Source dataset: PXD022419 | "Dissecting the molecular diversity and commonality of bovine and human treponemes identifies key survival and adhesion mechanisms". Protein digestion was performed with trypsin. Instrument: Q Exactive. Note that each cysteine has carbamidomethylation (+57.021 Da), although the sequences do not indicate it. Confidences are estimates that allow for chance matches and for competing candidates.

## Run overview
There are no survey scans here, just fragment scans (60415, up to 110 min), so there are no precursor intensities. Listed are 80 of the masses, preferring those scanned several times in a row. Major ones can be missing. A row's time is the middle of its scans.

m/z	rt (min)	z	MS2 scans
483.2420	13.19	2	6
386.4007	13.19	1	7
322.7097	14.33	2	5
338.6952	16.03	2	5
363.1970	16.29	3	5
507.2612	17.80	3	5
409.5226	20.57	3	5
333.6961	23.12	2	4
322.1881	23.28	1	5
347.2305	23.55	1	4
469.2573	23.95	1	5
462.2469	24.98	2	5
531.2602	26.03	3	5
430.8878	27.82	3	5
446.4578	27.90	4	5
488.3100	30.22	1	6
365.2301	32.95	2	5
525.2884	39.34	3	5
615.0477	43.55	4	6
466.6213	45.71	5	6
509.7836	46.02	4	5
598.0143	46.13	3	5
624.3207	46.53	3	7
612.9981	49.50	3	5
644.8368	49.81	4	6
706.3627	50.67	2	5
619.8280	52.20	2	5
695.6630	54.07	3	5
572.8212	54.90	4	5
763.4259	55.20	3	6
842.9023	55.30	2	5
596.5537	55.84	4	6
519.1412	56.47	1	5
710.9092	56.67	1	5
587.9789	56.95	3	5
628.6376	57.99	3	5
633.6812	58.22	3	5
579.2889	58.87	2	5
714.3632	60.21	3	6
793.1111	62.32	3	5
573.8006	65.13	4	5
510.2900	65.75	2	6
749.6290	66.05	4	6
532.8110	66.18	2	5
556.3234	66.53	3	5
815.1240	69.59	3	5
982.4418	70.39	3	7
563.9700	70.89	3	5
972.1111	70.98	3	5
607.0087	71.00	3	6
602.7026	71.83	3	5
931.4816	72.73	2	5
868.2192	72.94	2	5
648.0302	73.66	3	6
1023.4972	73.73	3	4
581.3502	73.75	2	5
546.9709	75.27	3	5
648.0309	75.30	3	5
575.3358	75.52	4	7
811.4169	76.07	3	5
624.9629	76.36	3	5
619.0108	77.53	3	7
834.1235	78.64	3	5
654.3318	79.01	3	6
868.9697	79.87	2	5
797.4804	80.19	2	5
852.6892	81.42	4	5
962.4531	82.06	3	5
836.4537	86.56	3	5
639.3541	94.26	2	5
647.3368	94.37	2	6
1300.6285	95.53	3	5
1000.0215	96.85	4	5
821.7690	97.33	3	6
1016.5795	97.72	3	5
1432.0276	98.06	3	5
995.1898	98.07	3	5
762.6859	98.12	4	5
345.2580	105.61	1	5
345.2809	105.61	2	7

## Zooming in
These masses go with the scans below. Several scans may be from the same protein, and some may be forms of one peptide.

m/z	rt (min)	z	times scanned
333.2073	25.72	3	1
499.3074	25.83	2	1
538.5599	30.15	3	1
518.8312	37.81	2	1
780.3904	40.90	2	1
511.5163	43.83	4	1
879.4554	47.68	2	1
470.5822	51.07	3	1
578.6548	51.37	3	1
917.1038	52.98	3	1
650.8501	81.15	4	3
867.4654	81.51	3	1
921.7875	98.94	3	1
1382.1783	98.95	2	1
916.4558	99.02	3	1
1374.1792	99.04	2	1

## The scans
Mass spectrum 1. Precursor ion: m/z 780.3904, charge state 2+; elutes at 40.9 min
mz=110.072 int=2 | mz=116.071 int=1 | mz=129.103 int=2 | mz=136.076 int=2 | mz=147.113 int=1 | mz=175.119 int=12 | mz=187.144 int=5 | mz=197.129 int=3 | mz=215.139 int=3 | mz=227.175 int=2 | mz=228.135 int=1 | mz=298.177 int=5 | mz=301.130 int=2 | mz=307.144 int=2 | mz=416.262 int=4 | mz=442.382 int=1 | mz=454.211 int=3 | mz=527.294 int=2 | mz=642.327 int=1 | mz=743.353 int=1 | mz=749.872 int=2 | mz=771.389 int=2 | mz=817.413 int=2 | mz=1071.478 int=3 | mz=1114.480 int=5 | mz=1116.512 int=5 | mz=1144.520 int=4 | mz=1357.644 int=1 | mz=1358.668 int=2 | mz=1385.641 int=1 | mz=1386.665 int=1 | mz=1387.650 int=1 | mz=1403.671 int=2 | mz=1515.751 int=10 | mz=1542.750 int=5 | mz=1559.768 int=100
Interpretation: ITTIYEGTNEIQR + a sodium ion in place of a proton (+21.982 Da) (site open) - 40%
Source protein: Cyclohex-1-ene-1-carbonyl-CoA dehydrogenase (FUT82_13575, A0A0B7GZ80, Treponema phagedenis), if the peptide is right
Fragment matches: {"1559.77": "precursor", "175.12": "y1", "1116.51": "a10", "1114.48": "y9-NH3", "298.18": "b3-H2O", "187.14": "a2", "416.26": "y3", "1144.52": "b10", "197.13": "b2-H2O", "215.14": "b2", "527.29": "y4-H2O", "817.41": "y7", "771.39": "precursor-H2O²⁺", "136.08": "Imm-Y", "1385.64": "b12", "642.33": "y5-NH3", "743.35": "b6"}

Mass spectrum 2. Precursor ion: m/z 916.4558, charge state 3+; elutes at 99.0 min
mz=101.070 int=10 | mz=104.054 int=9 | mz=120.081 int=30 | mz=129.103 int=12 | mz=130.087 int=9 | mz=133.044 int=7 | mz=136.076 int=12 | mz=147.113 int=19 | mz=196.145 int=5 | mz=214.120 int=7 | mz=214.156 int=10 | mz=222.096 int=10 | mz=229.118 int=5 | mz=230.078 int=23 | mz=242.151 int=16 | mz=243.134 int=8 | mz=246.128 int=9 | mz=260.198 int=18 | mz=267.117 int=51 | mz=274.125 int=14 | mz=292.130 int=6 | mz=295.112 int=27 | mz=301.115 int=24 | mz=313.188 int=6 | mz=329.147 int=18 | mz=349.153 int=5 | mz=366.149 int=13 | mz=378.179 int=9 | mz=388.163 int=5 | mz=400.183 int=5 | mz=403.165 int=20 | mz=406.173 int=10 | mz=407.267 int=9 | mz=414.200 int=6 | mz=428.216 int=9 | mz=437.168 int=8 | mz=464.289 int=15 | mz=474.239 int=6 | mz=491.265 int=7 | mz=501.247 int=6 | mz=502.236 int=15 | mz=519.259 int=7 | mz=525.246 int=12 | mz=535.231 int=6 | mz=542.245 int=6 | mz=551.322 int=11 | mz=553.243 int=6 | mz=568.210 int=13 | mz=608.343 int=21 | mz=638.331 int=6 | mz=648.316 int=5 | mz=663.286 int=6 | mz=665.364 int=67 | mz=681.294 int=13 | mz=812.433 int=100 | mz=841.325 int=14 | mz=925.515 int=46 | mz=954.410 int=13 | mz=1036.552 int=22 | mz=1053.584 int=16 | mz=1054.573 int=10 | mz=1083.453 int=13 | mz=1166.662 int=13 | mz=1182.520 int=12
Interpretation: MYASDICLEVVNDALQIFGGSGFLK - 99%
Source protein: Cyclohex-1-ene-1-carbonyl-CoA dehydrogenase (FUT82_13575, A0A0B7GZ80, Treponema phagedenis)
Fragment matches: {"812.43": "y8", "665.36": "y7", "267.12": "a2", "925.52": "y9", "120.08": "Imm-F", "295.11": "b2", "301.12": "internal NDA", "230.08": "internal ND", "1036.55": "y10-NH3", "608.34": "y6", "403.17": "internal CLE", "147.11": "y1", "329.15": "internal VND", "260.20": "y2", "242.15": "internal LQ", "1053.58": "y10", "502.24": "internal DICL", "464.29": "y4", "841.33": "b7", "274.13": "internal IC", "1166.66": "y11", "366.15": "b3", "681.29": "b6", "568.21": "b5", "1083.45": "b9", "954.41": "b8", "129.10": "y1-H2O", "136.08": "Imm-Y", "1182.52": "b10", "551.32": "y5", "214.16": "internal LQ-CO", "130.09": "y1-NH3", "428.22": "internal VVND", "104.05": "Imm-M", "407.27": "y3", "246.13": "internal IC-CO", "437.17": "internal YASD", "243.13": "internal LE", "133.04": "Imm-C(cam)", "214.12": "internal VN", "292.13": "internal SGF", "414.20": "internal NDAL", "313.19": "internal VVN", "663.29": "b6-H2O", "229.12": "internal DI", "400.18": "internal VNDA", "349.15": "internal FGGS"}

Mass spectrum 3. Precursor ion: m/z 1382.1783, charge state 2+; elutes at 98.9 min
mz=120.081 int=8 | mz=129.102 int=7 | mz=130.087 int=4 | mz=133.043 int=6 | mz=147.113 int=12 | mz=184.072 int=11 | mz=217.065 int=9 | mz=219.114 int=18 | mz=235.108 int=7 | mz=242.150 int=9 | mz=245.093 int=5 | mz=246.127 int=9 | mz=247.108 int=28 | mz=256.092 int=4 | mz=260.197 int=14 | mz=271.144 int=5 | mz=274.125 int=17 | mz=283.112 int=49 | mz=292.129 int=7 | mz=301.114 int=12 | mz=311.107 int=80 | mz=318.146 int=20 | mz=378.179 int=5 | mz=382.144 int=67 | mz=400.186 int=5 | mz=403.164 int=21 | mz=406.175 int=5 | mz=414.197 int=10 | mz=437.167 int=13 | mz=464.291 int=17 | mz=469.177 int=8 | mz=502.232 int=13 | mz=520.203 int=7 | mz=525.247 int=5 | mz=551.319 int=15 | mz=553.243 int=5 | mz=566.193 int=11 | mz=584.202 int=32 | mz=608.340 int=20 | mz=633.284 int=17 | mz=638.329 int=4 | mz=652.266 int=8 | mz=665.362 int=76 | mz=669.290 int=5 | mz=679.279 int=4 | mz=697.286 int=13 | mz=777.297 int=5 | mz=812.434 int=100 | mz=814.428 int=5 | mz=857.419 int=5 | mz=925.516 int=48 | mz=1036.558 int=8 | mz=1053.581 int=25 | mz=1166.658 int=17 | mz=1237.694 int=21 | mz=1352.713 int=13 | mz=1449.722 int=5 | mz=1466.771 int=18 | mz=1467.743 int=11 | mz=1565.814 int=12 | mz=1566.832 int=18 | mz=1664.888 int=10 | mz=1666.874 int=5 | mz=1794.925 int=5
Relative to scan 2, the neutral mass is about 16.00 Da heavier. Recurring here: that scan's y4, y5, y6, y7, y8, y9, y10 and y11. Shifted by that mass: that scan's b2 to 311.11, b3 to 382.14, b5 to 584.20, b6 to 697.29.
Interpretation: M[Oxidation]YASDICLEVVNDALQIFGGSGFLK - 99%
Source protein: Cyclohex-1-ene-1-carbonyl-CoA dehydrogenase (FUT82_13575, A0A0B7GZ80, Treponema phagedenis)
Fragment matches: {"812.43": "y8", "311.11": "b2", "665.36": "y7", "382.14": "b3", "283.11": "a2", "925.52": "y9", "584.20": "b5", "247.11": "b2-CH4SO", "1053.58": "y10", "1237.69": "y12", "403.16": "internal CLE", "608.34": "y6", "318.15": "b3-CH4SO", "1466.77": "y14", "464.29": "y4", "274.13": "internal IC", "633.28": "b6-CH4SO", "1166.66": "y11", "551.32": "y5", "260.20": "y2", "437.17": "internal YASD", "1352.71": "y13", "502.23": "internal DICL", "697.29": "b6", "301.11": "internal NDA", "147.11": "y1", "566.19": "b5-H2O", "1664.89": "y16", "414.20": "internal NDAL", "242.15": "internal LQ", "246.13": "internal IC-CO", "469.18": "b4", "120.08": "Imm-F", "520.20": "b5-CH4SO", "235.11": "internal YA", "292.13": "internal SGF", "129.10": "y1-H2O", "133.04": "Imm-C(cam)", "400.19": "internal VNDA", "669.29": "a6", "130.09": "y1-NH3", "679.28": "b6-H2O"}

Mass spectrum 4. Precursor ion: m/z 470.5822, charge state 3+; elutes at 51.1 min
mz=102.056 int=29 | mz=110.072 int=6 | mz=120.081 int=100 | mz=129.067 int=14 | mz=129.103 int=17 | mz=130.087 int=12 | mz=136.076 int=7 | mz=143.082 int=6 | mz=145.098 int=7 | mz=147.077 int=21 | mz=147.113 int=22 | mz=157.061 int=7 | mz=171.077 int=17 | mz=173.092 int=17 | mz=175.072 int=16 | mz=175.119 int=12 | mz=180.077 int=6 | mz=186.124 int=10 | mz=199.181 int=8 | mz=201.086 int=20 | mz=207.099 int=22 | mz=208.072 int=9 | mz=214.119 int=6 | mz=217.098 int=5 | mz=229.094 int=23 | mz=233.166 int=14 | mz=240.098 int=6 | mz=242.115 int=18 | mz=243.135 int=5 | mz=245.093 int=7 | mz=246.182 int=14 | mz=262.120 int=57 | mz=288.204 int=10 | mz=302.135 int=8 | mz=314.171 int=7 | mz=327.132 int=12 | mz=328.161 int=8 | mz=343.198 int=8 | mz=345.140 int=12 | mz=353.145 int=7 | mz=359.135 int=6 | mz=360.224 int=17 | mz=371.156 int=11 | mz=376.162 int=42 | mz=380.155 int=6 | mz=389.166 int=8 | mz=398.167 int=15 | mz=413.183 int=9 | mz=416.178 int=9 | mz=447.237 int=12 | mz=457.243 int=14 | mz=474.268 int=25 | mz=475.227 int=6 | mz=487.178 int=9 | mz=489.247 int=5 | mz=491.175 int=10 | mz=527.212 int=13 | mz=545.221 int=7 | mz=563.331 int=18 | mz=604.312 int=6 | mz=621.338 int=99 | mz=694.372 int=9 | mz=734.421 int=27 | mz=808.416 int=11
Interpretation: SSSTAELIFNNVK - 99%
Source protein: Cyclohex-1-ene-1-carbonyl-CoA dehydrogenase (FUT82_13575, A0A0B7GZ80, Treponema phagedenis)
Fragment matches: {"120.08": "Imm-F", "621.34": "y5", "262.12": "internal FN", "376.16": "internal FNN", "102.06": "Imm-E", "734.42": "y6", "474.27": "y4", "229.09": "internal NN", "147.11": "y1", "147.08": "a2", "201.09": "internal AE", "129.10": "y1-H2O", "173.09": "internal TA", "360.22": "y3", "175.07": "b2", "246.18": "y2", "457.24": "y4-NH3", "130.09": "y1-NH3", "345.14": "b4-H2O", "186.12": "internal NV-CO", "416.18": "b5-H2O", "302.14": "internal TAE", "328.16": "internal NNV", "343.20": "y3-NH3", "389.17": "internal STAE", "314.17": "internal AEL", "545.22": "b6-H2O", "157.06": "b2-H2O", "145.10": "internal TA-CO", "214.12": "internal NV", "604.31": "y5-NH3", "489.25": "internal IFNN", "243.14": "internal EL"}

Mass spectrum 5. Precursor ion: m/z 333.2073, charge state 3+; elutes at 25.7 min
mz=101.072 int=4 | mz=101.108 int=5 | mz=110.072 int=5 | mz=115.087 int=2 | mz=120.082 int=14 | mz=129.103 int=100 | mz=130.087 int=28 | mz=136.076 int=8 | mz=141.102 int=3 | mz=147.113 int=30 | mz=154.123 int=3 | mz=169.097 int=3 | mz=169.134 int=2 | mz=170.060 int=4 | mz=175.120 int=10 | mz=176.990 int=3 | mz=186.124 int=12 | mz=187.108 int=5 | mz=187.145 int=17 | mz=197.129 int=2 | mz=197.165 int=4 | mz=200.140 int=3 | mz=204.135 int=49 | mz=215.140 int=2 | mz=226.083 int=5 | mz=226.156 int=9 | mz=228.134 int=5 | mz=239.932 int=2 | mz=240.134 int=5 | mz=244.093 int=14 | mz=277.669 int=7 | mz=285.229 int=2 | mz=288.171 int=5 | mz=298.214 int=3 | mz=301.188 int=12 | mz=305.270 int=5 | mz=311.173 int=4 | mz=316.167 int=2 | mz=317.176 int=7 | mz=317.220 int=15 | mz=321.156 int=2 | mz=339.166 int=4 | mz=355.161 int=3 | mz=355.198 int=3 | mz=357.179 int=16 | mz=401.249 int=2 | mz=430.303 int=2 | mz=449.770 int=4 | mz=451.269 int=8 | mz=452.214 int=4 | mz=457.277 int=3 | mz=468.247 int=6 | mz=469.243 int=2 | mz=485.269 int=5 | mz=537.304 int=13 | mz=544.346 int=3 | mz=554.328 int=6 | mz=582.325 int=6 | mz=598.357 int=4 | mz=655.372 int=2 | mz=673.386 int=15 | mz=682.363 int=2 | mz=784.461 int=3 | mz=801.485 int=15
Interpretation: VPKENLLGK - 99%
Source protein: Cyclohex-1-ene-1-carbonyl-CoA dehydrogenase (FUT82_13575, A0A0B7GZ80, Treponema phagedenis)
Fragment matches: {"129.10": "y1-H2O", "204.14": "y2", "147.11": "y1", "130.09": "y1-NH3", "357.18": "internal ENL", "317.22": "y3", "673.39": "y6", "801.49": "y7", "186.12": "y2-H2O", "582.33": "internal PKENL", "187.11": "y2-NH3", "101.11": "Imm-K", "449.77": "y8²⁺", "339.17": "internal ENL-H2O", "355.20": "internal PKE", "784.46": "y7-NH3", "544.35": "y5", "469.24": "internal PKEN", "430.30": "y4", "169.13": "a2", "197.13": "b2", "655.37": "y6-H2O", "401.25": "y7²⁺"}

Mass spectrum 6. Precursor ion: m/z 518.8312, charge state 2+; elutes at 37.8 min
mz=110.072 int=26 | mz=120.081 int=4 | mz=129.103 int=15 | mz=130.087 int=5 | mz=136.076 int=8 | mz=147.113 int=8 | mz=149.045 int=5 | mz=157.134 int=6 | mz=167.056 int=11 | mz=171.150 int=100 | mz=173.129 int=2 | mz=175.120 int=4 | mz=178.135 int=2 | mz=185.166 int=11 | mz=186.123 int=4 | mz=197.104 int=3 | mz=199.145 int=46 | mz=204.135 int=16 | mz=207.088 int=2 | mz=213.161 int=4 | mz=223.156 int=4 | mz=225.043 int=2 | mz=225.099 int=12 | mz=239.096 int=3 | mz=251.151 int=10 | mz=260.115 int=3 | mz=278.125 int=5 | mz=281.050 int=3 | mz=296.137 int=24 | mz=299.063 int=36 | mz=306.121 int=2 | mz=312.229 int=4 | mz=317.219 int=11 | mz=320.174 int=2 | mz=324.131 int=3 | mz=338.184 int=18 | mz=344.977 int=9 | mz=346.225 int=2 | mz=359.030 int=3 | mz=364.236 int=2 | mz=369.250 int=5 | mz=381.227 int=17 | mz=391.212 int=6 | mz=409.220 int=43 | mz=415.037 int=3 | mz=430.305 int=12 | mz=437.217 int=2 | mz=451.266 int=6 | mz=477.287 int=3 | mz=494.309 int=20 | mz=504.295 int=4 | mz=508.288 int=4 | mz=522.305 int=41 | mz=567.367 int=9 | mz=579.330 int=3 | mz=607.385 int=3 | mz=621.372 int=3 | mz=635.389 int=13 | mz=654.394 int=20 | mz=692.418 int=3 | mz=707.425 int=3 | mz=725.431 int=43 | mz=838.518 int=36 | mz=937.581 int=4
Interpretation: VVIASHLLGK - 99%
Source protein: Cyclohex-1-ene-1-carbonyl-CoA dehydrogenase (FUT82_13575, A0A0B7GZ80, Treponema phagedenis)
Fragment matches: {"171.15": "a2", "199.15": "b2", "725.43": "y7", "409.22": "internal IASH", "838.52": "y8", "110.07": "Imm-H", "296.14": "internal ASH", "654.39": "y6", "338.18": "internal SHL", "204.14": "y2", "129.10": "y1-H2O", "225.10": "internal SH", "430.31": "y4", "185.17": "internal VI-CO", "317.22": "y3", "251.15": "internal HL", "567.37": "y5", "147.11": "y1", "451.27": "internal SHLL", "278.13": "internal ASH-H2O", "130.09": "y1-NH3", "312.23": "b3", "223.16": "internal HL-CO", "186.12": "y2-H2O", "937.58": "y9", "213.16": "internal VI", "197.10": "internal SH-CO", "707.43": "y7-H2O", "207.09": "internal SH-H2O", "320.17": "internal SHL-H2O", "364.24": "internal HLL"}

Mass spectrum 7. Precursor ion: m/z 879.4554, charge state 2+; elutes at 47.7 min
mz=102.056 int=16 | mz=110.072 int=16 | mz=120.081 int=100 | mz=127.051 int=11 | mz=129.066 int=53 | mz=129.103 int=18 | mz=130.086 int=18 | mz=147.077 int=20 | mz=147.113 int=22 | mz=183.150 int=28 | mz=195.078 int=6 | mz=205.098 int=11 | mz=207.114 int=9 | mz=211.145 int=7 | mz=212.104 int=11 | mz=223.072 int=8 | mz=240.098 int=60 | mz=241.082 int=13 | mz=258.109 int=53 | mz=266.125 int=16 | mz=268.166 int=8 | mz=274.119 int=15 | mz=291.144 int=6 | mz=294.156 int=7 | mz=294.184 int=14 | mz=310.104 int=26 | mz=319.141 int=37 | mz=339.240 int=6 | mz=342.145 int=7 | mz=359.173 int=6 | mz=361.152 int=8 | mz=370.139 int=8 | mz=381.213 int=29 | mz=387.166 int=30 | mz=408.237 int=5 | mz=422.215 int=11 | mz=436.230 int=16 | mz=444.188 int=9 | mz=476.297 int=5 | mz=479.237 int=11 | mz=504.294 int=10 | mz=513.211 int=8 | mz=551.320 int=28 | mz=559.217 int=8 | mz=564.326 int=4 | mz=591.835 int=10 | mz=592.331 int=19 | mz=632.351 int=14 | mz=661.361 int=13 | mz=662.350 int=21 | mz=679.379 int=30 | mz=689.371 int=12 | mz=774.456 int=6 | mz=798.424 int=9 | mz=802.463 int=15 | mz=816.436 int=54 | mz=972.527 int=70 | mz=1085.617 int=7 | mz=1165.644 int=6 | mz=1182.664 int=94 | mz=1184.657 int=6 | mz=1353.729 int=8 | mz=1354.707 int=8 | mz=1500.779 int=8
Interpretation: EQFGNPIGVHQGISFK - 99%
Source protein: Cyclohex-1-ene-1-carbonyl-CoA dehydrogenase (FUT82_13575, A0A0B7GZ80, Treponema phagedenis)
Fragment matches: {"120.08": "Imm-F", "1182.66": "y11", "972.53": "y9", "240.10": "b2-H2O", "816.44": "y7", "258.11": "b2", "319.14": "internal FGN", "679.38": "y6", "387.17": "b3-H2O", "381.21": "y3", "551.32": "y5", "183.15": "internal PI-CO", "147.11": "y1", "662.35": "y6-NH3", "130.09": "y1-NH3", "129.10": "y1-H2O", "102.06": "a1", "110.07": "Imm-H", "436.23": "internal HQGI", "266.13": "internal HQ", "632.35": "internal PIGVHQ", "294.18": "y2", "241.08": "b2-NH3", "212.10": "internal NP", "205.10": "internal FG", "422.22": "internal GVHQ", "504.29": "internal PIGVH", "591.84": "y11²⁺", "798.42": "y7-H2O", "444.19": "b4-H2O", "1353.73": "y13", "559.22": "b5-NH3", "268.17": "internal PIG", "211.15": "internal PI", "1085.62": "y10", "294.16": "internal GVH", "1165.64": "y11-NH3"}

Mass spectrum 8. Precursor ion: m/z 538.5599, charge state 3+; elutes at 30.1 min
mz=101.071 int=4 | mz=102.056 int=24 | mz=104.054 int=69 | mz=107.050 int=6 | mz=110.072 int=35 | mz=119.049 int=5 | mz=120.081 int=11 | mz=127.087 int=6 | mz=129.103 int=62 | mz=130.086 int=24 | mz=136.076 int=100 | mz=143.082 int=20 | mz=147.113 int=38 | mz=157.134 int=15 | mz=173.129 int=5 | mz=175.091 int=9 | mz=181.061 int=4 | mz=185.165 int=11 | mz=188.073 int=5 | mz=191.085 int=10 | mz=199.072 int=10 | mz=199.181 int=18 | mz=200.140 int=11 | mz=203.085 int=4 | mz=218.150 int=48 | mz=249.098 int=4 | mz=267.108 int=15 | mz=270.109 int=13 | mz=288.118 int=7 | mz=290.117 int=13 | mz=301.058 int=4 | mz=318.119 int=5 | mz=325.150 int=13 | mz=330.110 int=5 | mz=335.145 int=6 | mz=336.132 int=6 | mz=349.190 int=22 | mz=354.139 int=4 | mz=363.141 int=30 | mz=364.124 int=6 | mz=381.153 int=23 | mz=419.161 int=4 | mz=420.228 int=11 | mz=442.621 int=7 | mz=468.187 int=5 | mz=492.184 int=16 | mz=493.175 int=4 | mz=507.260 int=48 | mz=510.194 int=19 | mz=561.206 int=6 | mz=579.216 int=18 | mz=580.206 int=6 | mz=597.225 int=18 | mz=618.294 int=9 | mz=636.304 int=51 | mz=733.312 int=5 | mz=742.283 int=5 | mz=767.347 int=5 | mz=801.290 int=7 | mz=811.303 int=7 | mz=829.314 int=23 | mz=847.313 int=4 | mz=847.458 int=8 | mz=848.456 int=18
Interpretation: ENHESYSMESAMAK - 98%
Source protein: Cyclohex-1-ene-1-carbonyl-CoA dehydrogenase (FUT82_13575, A0A0B7GZ80, Treponema phagedenis)
Fragment matches: {"136.08": "Imm-Y", "104.05": "Imm-M", "129.10": "y1-H2O", "636.30": "y6", "507.26": "y5", "218.15": "y2", "147.11": "y1", "110.07": "Imm-H", "363.14": "b3-H2O", "130.09": "y1-NH3", "102.06": "a1", "381.15": "b3", "829.31": "b7-H2O", "349.19": "y3", "510.19": "b4", "579.22": "b5-H2O", "597.23": "b5", "492.18": "b4-H2O", "267.11": "internal HE", "270.11": "internal ESA-H2O", "290.12": "internal SAM", "420.23": "y4", "200.14": "y2-H2O", "618.29": "y6-H2O", "175.09": "internal AM-CO", "288.12": "internal ESA", "336.13": "internal HES-H2O", "364.12": "b3-NH3", "580.21": "b5-NH3", "742.28": "b6-H2O", "468.19": "internal NHES", "767.35": "y7", "847.31": "b7", "249.10": "internal HE-H2O", "354.14": "internal HES", "419.16": "internal MESA", "493.18": "b4-NH3", "203.09": "internal AM"}

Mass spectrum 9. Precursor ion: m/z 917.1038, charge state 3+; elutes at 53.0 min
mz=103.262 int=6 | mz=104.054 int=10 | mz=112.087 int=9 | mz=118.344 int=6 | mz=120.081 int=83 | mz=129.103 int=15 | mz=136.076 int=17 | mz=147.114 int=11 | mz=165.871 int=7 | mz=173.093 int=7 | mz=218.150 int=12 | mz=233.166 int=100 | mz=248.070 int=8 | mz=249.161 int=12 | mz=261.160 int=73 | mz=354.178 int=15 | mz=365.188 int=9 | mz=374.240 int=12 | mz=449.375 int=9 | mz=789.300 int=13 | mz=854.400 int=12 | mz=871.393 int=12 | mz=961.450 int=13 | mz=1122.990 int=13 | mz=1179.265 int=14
Interpretation: FLIYSAAELKENHESYSMESAMAK - 60%
Source protein: Cyclohex-1-ene-1-carbonyl-CoA dehydrogenase (FUT82_13575, A0A0B7GZ80, Treponema phagedenis), if the peptide is right
Fragment matches: {"233.17": "a2", "120.08": "Imm-F", "261.16": "b2", "136.08": "Imm-Y", "129.10": "y1-H2O", "218.15": "y2", "871.39": "y15²⁺", "374.24": "b3", "147.11": "y1", "104.05": "Imm-M"}

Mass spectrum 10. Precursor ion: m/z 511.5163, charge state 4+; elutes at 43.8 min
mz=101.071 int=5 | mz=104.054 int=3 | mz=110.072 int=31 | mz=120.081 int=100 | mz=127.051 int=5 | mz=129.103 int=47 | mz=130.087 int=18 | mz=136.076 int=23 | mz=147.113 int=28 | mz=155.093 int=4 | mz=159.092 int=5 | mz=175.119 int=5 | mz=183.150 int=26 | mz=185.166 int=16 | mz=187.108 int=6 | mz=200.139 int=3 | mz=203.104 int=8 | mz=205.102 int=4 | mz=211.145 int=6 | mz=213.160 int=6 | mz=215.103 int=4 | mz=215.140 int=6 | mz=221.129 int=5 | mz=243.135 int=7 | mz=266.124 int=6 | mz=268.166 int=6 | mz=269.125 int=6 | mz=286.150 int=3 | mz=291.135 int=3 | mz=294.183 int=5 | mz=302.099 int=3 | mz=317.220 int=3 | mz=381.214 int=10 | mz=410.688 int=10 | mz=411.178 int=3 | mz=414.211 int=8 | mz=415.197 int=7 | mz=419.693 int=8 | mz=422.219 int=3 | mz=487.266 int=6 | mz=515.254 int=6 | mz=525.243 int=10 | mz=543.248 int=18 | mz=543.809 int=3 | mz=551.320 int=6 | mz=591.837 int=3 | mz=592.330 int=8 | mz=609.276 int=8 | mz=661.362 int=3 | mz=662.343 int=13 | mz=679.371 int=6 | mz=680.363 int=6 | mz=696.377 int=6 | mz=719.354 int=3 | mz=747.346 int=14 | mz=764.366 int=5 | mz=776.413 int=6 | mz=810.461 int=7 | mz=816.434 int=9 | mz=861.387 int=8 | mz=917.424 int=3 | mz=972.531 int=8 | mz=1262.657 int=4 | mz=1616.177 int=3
Compared with scan 7, this peptide measures about 285.14 Da heavier. Shared peaks include that scan's y1, y2, y3, y5, y6, y7, y9 and y11²⁺. Moved by the same mass: scan 7's b2 to 543.25 (b4 here).
Interpretation: EREQFGNPIGVHQGISFK - 99%
Source protein: Cyclohex-1-ene-1-carbonyl-CoA dehydrogenase (FUT82_13575, A0A0B7GZ80, Treponema phagedenis)
Fragment matches: {"120.08": "Imm-F", "129.10": "y1-H2O", "110.07": "Imm-H", "147.11": "y1", "183.15": "internal PI-CO", "543.25": "b4", "130.09": "y1-NH3", "747.35": "b6", "662.34": "y6-NH3", "525.24": "b4-H2O", "381.21": "y3", "816.43": "y7", "972.53": "y9", "861.39": "b7", "414.21": "internal REQ", "415.20": "b3", "266.12": "internal HQ", "268.17": "internal PIG", "679.37": "y6", "211.15": "internal PI", "551.32": "y5", "269.13": "b2-NH3", "101.07": "Imm-Q", "294.18": "y2", "591.84": "y11²⁺", "661.36": "y6-H2O", "286.15": "b2", "719.35": "a6"}

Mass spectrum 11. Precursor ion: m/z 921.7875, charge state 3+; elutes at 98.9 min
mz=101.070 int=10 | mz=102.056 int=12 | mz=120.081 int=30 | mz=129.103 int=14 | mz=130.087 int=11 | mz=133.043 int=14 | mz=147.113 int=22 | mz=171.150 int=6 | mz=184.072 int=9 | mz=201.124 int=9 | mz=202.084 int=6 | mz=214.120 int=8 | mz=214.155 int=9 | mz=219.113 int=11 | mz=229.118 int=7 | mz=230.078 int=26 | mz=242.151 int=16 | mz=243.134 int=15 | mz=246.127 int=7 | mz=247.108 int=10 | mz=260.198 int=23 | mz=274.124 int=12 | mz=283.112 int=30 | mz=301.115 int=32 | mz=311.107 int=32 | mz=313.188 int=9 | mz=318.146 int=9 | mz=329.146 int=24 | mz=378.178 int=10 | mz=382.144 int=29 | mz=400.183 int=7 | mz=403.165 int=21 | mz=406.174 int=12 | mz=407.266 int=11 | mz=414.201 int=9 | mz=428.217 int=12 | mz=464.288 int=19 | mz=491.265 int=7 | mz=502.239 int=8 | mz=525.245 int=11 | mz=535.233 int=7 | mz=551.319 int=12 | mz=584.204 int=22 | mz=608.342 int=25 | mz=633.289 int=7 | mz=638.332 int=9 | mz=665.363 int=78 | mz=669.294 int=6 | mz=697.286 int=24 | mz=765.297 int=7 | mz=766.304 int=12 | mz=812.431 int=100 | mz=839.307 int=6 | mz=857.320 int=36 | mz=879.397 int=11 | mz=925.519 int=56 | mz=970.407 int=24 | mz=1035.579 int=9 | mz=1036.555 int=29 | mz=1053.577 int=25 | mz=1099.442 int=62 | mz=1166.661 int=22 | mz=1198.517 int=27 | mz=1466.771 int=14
The same neutral mass as scan 3, in a different charge state and at about the same time. The peaks in common include scan 3's y5, y6, y7, y8, y9, y10, y11 and y14.
Interpretation: M[Oxidation]YASDICLEVVNDALQIFGGSGFLK - 99%
Source protein: Cyclohex-1-ene-1-carbonyl-CoA dehydrogenase (FUT82_13575, A0A0B7GZ80, Treponema phagedenis)
Fragment matches: {"812.43": "y8", "665.36": "y7", "1099.44": "b9", "925.52": "y9", "857.32": "b7", "311.11": "b2", "301.12": "internal NDA", "283.11": "a2", "120.08": "Imm-F", "382.14": "b3", "1036.56": "y10-NH3", "1198.52": "b10", "230.08": "internal ND", "608.34": "y6", "1053.58": "y10", "697.29": "b6", "970.41": "b8", "329.15": "internal VND", "260.20": "y2", "584.20": "b5", "147.11": "y1", "1166.66": "y11", "403.17": "internal CLE", "464.29": "y4", "242.15": "internal LQ", "243.13": "internal LE", "133.04": "Imm-C(cam)", "129.10": "y1-H2O", "1466.77": "y14", "551.32": "y5", "428.22": "internal VVND", "274.12": "internal IC", "102.06": "Imm-E", "407.27": "y3", "130.09": "y1-NH3", "101.07": "Imm-Q", "247.11": "b2-CH4SO", "201.12": "internal DI-CO", "184.07": "internal GGS-H2O", "318.15": "b3-CH4SO", "414.20": "internal NDAL", "214.16": "internal LQ-CO", "313.19": "internal VVN", "214.12": "internal VN", "633.29": "b6-CH4SO", "400.18": "internal VNDA", "246.13": "internal IC-CO", "229.12": "internal DI", "839.31": "b7-H2O", "669.29": "a6", "202.08": "internal GGS"}

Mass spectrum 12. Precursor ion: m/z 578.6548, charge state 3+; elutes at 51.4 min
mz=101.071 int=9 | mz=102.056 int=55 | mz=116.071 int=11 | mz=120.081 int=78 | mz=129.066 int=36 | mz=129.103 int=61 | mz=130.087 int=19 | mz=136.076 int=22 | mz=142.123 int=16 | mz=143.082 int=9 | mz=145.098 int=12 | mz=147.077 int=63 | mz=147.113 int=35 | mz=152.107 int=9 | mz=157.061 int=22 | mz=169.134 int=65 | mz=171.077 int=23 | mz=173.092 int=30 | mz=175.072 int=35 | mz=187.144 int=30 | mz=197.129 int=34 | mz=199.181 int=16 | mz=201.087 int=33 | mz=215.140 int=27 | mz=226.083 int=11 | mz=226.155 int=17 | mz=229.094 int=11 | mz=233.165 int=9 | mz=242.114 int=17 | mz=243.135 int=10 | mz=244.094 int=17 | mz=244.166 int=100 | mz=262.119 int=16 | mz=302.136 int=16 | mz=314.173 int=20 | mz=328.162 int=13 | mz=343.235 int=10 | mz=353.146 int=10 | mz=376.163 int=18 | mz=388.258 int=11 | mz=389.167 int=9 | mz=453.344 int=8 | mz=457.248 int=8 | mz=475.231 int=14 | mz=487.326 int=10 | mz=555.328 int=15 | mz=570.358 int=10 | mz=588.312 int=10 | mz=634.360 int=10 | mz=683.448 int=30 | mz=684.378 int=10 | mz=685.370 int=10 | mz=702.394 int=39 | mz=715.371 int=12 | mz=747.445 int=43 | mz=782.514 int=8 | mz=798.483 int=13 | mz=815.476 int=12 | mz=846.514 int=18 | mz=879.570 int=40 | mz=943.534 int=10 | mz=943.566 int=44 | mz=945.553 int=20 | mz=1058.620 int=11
Compared with scan 4, the neutral mass is about 324.22 Da heavier. The peaks in common include that scan's b2 and y1. Moved by the same mass: scan 4's y4 to 798.48 (y7 here), y5 to 945.55 (y8 here).
Interpretation: SSSTAELIFNNVKVPK - 90%
Source protein: Cyclohex-1-ene-1-carbonyl-CoA dehydrogenase (FUT82_13575, A0A0B7GZ80, Treponema phagedenis)
Fragment matches: {"244.17": "y2", "120.08": "Imm-F", "147.08": "a2", "129.10": "y1-H2O", "102.06": "Imm-E", "147.11": "y1", "175.07": "b2", "157.06": "b2-H2O", "945.55": "y8", "314.17": "internal AEL", "130.09": "y1-NH3", "376.16": "internal FNN", "226.16": "y2-H2O", "244.09": "b3-H2O", "302.14": "internal TAE", "475.23": "internal FNNV", "328.16": "internal NNV", "798.48": "y7", "343.24": "y3", "389.17": "internal STAE"}
Another precursor seems to contribute: LTPVLM[Oxidation]VGALK, charge 2, m/z 579.35; its peaks: b2 215.14, y4 388.26, y5 487.33, y6 634.36, y7 747.45, y8 846.51, y9 943.57

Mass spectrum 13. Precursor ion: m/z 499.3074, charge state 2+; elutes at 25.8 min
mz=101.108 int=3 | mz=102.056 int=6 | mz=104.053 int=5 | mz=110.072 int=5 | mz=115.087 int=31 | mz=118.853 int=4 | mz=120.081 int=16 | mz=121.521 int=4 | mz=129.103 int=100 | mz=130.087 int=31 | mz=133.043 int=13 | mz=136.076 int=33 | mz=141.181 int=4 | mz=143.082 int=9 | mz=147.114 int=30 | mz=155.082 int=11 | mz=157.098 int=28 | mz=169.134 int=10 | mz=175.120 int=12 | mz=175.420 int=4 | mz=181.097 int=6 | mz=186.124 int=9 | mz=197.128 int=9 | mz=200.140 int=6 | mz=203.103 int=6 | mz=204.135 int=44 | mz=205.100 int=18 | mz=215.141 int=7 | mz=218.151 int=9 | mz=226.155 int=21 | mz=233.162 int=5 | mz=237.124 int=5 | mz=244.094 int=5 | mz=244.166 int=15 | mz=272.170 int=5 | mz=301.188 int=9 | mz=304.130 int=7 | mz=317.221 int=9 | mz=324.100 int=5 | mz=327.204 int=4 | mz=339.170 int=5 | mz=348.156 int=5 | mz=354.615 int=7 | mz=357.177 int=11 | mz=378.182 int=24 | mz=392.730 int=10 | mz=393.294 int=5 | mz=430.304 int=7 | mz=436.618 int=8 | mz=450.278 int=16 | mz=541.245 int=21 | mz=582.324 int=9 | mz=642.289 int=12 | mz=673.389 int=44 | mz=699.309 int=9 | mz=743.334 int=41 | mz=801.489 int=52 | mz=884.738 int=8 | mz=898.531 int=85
The same neutral mass as scan 5, at another charge and at about the same time. Shared peaks include scan 5's b2, y1, y2, y3, y4, y6 and y7.
Interpretation: VPKENLLGK - 99%
Source protein: Cyclohex-1-ene-1-carbonyl-CoA dehydrogenase (FUT82_13575, A0A0B7GZ80, Treponema phagedenis)
Fragment matches: {"129.10": "y1-H2O", "898.53": "y8", "801.49": "y7", "204.14": "y2", "673.39": "y6", "130.09": "y1-NH3", "147.11": "y1", "357.18": "internal ENL", "392.73": "y7-NH3²⁺", "169.13": "a2", "582.32": "internal PKENL", "186.12": "y2-H2O", "197.13": "b2", "317.22": "y3", "430.30": "y4", "102.06": "Imm-E", "339.17": "internal ENL-H2O", "101.11": "Imm-K"}

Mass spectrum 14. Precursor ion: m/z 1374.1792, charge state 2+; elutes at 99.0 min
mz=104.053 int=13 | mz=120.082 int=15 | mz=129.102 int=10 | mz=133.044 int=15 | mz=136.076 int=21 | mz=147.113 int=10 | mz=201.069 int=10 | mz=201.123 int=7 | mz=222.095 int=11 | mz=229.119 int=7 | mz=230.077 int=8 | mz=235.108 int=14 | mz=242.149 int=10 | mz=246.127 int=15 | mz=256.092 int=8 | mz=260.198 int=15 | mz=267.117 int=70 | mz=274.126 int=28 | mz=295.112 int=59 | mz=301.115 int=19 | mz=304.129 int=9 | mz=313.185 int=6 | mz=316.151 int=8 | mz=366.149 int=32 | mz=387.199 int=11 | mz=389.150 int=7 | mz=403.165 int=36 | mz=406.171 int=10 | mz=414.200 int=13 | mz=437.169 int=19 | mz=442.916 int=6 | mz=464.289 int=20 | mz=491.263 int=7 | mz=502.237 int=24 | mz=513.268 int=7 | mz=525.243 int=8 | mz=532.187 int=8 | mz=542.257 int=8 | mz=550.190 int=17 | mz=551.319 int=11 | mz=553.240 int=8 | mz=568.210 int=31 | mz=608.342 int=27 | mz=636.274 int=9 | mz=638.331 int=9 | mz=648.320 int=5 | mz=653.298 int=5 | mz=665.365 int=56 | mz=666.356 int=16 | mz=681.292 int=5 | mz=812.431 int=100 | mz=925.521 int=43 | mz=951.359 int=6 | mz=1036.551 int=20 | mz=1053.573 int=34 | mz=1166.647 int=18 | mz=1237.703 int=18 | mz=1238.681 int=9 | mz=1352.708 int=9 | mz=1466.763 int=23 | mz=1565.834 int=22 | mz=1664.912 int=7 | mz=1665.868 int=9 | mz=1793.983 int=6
The same neutral mass as scan 2, in a different charge state and at about the same time. Shared peaks include scan 2's y4, y5, y6, y7, y8, y9, y10 and y11.
Interpretation: MYASDICLEVVNDALQIFGGSGFLK - 99%
Source protein: Cyclohex-1-ene-1-carbonyl-CoA dehydrogenase (FUT82_13575, A0A0B7GZ80, Treponema phagedenis)
Fragment matches: {"812.43": "y8", "267.12": "a2", "295.11": "b2", "665.37": "y7", "925.52": "y9", "403.17": "internal CLE", "1053.57": "y10", "366.15": "b3", "568.21": "b5", "608.34": "y6", "502.24": "internal DICL", "1466.76": "y14", "1565.83": "y15", "136.08": "Imm-Y", "1036.55": "y10-NH3", "464.29": "y4", "301.12": "internal NDA", "437.17": "internal YASD", "1237.70": "y12", "1166.65": "y11", "550.19": "b5-H2O", "133.04": "Imm-C(cam)", "120.08": "Imm-F", "260.20": "y2", "235.11": "internal YA", "104.05": "Imm-M", "414.20": "internal NDAL", "551.32": "y5", "129.10": "y1-H2O", "242.15": "internal LQ", "147.11": "y1", "1352.71": "y13", "230.08": "internal ND", "316.15": "internal SDI", "389.15": "internal DIC", "1664.91": "y16", "201.12": "internal DI-CO", "229.12": "internal DI", "313.19": "internal VVN", "681.29": "b6", "653.30": "a6"}

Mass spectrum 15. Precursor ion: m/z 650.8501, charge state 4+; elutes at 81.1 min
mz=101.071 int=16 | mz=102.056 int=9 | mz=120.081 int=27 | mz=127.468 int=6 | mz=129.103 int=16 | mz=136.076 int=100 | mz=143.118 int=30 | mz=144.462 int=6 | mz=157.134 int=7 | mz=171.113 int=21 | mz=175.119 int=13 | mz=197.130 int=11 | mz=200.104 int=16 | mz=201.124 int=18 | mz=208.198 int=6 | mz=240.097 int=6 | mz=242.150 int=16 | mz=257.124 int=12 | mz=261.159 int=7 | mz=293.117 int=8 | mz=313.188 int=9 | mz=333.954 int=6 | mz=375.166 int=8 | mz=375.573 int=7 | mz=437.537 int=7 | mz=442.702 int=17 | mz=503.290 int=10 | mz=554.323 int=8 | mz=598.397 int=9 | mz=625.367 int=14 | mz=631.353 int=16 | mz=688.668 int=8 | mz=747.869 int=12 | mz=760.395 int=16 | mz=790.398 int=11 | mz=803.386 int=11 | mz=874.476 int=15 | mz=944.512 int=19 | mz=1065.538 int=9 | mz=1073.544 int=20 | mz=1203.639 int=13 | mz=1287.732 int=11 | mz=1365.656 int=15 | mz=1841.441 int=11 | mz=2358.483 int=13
Interpretation: IGIAAQALGIAQGAYEEALEQAKER - 90%
Source protein: Cyclohex-1-ene-1-carbonyl-CoA dehydrogenase (FUT82_13575, A0A0B7GZ80, Treponema phagedenis)
Fragment matches: {"136.08": "Imm-Y", "143.12": "a2", "171.11": "b2", "1073.54": "y9", "944.51": "y8", "200.10": "internal AQ", "760.40": "y6", "242.15": "internal GIA", "101.07": "Imm-Q", "631.35": "y5", "1365.66": "y11", "625.37": "b7", "175.12": "y1", "257.12": "internal AQG", "503.29": "y4", "102.06": "Imm-E", "313.19": "internal QAL", "554.32": "b6"}

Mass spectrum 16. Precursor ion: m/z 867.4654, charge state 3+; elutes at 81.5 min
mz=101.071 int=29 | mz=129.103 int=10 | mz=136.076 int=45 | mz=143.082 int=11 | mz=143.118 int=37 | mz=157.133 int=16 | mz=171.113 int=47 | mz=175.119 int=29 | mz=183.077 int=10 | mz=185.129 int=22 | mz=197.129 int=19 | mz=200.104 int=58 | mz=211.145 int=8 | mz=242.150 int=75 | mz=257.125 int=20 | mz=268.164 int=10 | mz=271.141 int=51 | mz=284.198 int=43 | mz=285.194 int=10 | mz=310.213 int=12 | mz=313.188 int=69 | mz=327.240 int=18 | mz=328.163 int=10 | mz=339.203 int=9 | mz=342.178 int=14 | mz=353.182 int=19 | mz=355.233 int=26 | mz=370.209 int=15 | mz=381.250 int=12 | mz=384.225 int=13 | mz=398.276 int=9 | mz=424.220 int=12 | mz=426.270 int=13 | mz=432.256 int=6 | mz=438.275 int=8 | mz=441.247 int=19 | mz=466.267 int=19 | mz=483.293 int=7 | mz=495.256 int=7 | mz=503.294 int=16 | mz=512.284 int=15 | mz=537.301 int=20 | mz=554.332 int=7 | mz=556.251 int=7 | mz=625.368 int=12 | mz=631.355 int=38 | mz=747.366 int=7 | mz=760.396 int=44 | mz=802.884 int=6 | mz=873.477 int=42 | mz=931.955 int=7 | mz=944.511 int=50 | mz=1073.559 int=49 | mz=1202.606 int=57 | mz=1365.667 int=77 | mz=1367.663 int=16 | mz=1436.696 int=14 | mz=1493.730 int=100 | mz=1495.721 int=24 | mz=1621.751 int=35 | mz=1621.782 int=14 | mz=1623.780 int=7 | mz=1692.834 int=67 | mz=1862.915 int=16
Same neutral mass as scan 15, in a different charge state and at about the same time. The peaks in common include that scan's b7, y1, y4, y5, y6, y8, y9 and y11.
Interpretation: IGIAAQALGIAQGAYEEALEQAKER - 99%
Source protein: Cyclohex-1-ene-1-carbonyl-CoA dehydrogenase (FUT82_13575, A0A0B7GZ80, Treponema phagedenis)
Fragment matches: {"1493.73": "y13", "1365.67": "y11", "242.15": "internal GIA", "313.19": "internal QAL", "1692.83": "y15", "200.10": "internal AQ", "1202.61": "y10", "271.14": "internal AAQ", "944.51": "y8", "1073.56": "y9", "171.11": "b2", "136.08": "Imm-Y", "760.40": "y6", "284.20": "b3", "873.48": "y7", "631.36": "y5", "143.12": "a2", "101.07": "Imm-Q", "175.12": "y1", "355.23": "b4", "185.13": "internal IA", "537.30": "b6-NH3", "257.13": "internal AQG", "327.24": "a4", "503.29": "y4", "157.13": "internal IA-CO", "1862.92": "y17", "370.21": "internal QALG", "342.18": "internal AAQA", "1621.78": "y14", "1436.70": "y12", "426.27": "b5", "384.23": "internal IAAQ", "625.37": "b7", "143.08": "internal AA", "328.16": "internal AQGA", "398.28": "a5", "554.33": "b6", "747.37": "y13²⁺", "931.96": "y17²⁺", "802.88": "y14-NH3²⁺", "432.26": "y3"}

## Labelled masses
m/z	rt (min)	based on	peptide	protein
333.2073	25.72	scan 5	VPKENLLGK	Cyclohex-1-ene-1-carbonyl-CoA dehydrogenase (A0A0B7GZ80)
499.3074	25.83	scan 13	VPKENLLGK	Cyclohex-1-ene-1-carbonyl-CoA dehydrogenase (A0A0B7GZ80)
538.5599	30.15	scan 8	ENHESYSMESAMAK	Cyclohex-1-ene-1-carbonyl-CoA dehydrogenase (A0A0B7GZ80)
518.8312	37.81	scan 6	VVIASHLLGK	Cyclohex-1-ene-1-carbonyl-CoA dehydrogenase (A0A0B7GZ80)
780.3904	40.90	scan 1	ITTIYEGTNEIQR and a sodium ion in place of a proton (+21.982 Da), position not fixed by the fragments (only a guess)	Cyclohex-1-ene-1-carbonyl-CoA dehydrogenase (A0A0B7GZ80), if the peptide is right
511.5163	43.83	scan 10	EREQFGNPIGVHQGISFK	Cyclohex-1-ene-1-carbonyl-CoA dehydrogenase (A0A0B7GZ80)
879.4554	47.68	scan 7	EQFGNPIGVHQGISFK	Cyclohex-1-ene-1-carbonyl-CoA dehydrogenase (A0A0B7GZ80)
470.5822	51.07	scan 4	SSSTAELIFNNVK	Cyclohex-1-ene-1-carbonyl-CoA dehydrogenase (A0A0B7GZ80)
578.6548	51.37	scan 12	SSSTAELIFNNVKVPK	Cyclohex-1-ene-1-carbonyl-CoA dehydrogenase (A0A0B7GZ80)
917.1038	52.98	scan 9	FLIYSAAELKENHESYSMESAMAK (uncertain)	Cyclohex-1-ene-1-carbonyl-CoA dehydrogenase (A0A0B7GZ80), if the peptide is right
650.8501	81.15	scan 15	IGIAAQALGIAQGAYEEALEQAKER	Cyclohex-1-ene-1-carbonyl-CoA dehydrogenase (A0A0B7GZ80)
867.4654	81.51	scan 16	IGIAAQALGIAQGAYEEALEQAKER	Cyclohex-1-ene-1-carbonyl-CoA dehydrogenase (A0A0B7GZ80)
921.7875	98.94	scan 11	M[Oxidation]YASDICLEVVNDALQIFGGSGFLK	Cyclohex-1-ene-1-carbonyl-CoA dehydrogenase (A0A0B7GZ80)
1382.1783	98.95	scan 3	M[Oxidation]YASDICLEVVNDALQIFGGSGFLK	Cyclohex-1-ene-1-carbonyl-CoA dehydrogenase (A0A0B7GZ80)
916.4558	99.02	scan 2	MYASDICLEVVNDALQIFGGSGFLK	Cyclohex-1-ene-1-carbonyl-CoA dehydrogenase (A0A0B7GZ80)
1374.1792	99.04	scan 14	MYASDICLEVVNDALQIFGGSGFLK	Cyclohex-1-ene-1-carbonyl-CoA dehydrogenase (A0A0B7GZ80)

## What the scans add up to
- Scans 2, 3, 4, 5, 6, 7, 8, 10, 11, 12, 13, 14, 15 and 16: 9 peptides of Cyclohex-1-ene-1-carbonyl-CoA dehydrogenase (FUT82_13575, A0A0B7GZ80, Treponema phagedenis). These scans cover residues 206-227, 244-284, 307-345 and 371-380 of its 643 residues. Scans 1 and 9 may belong here too.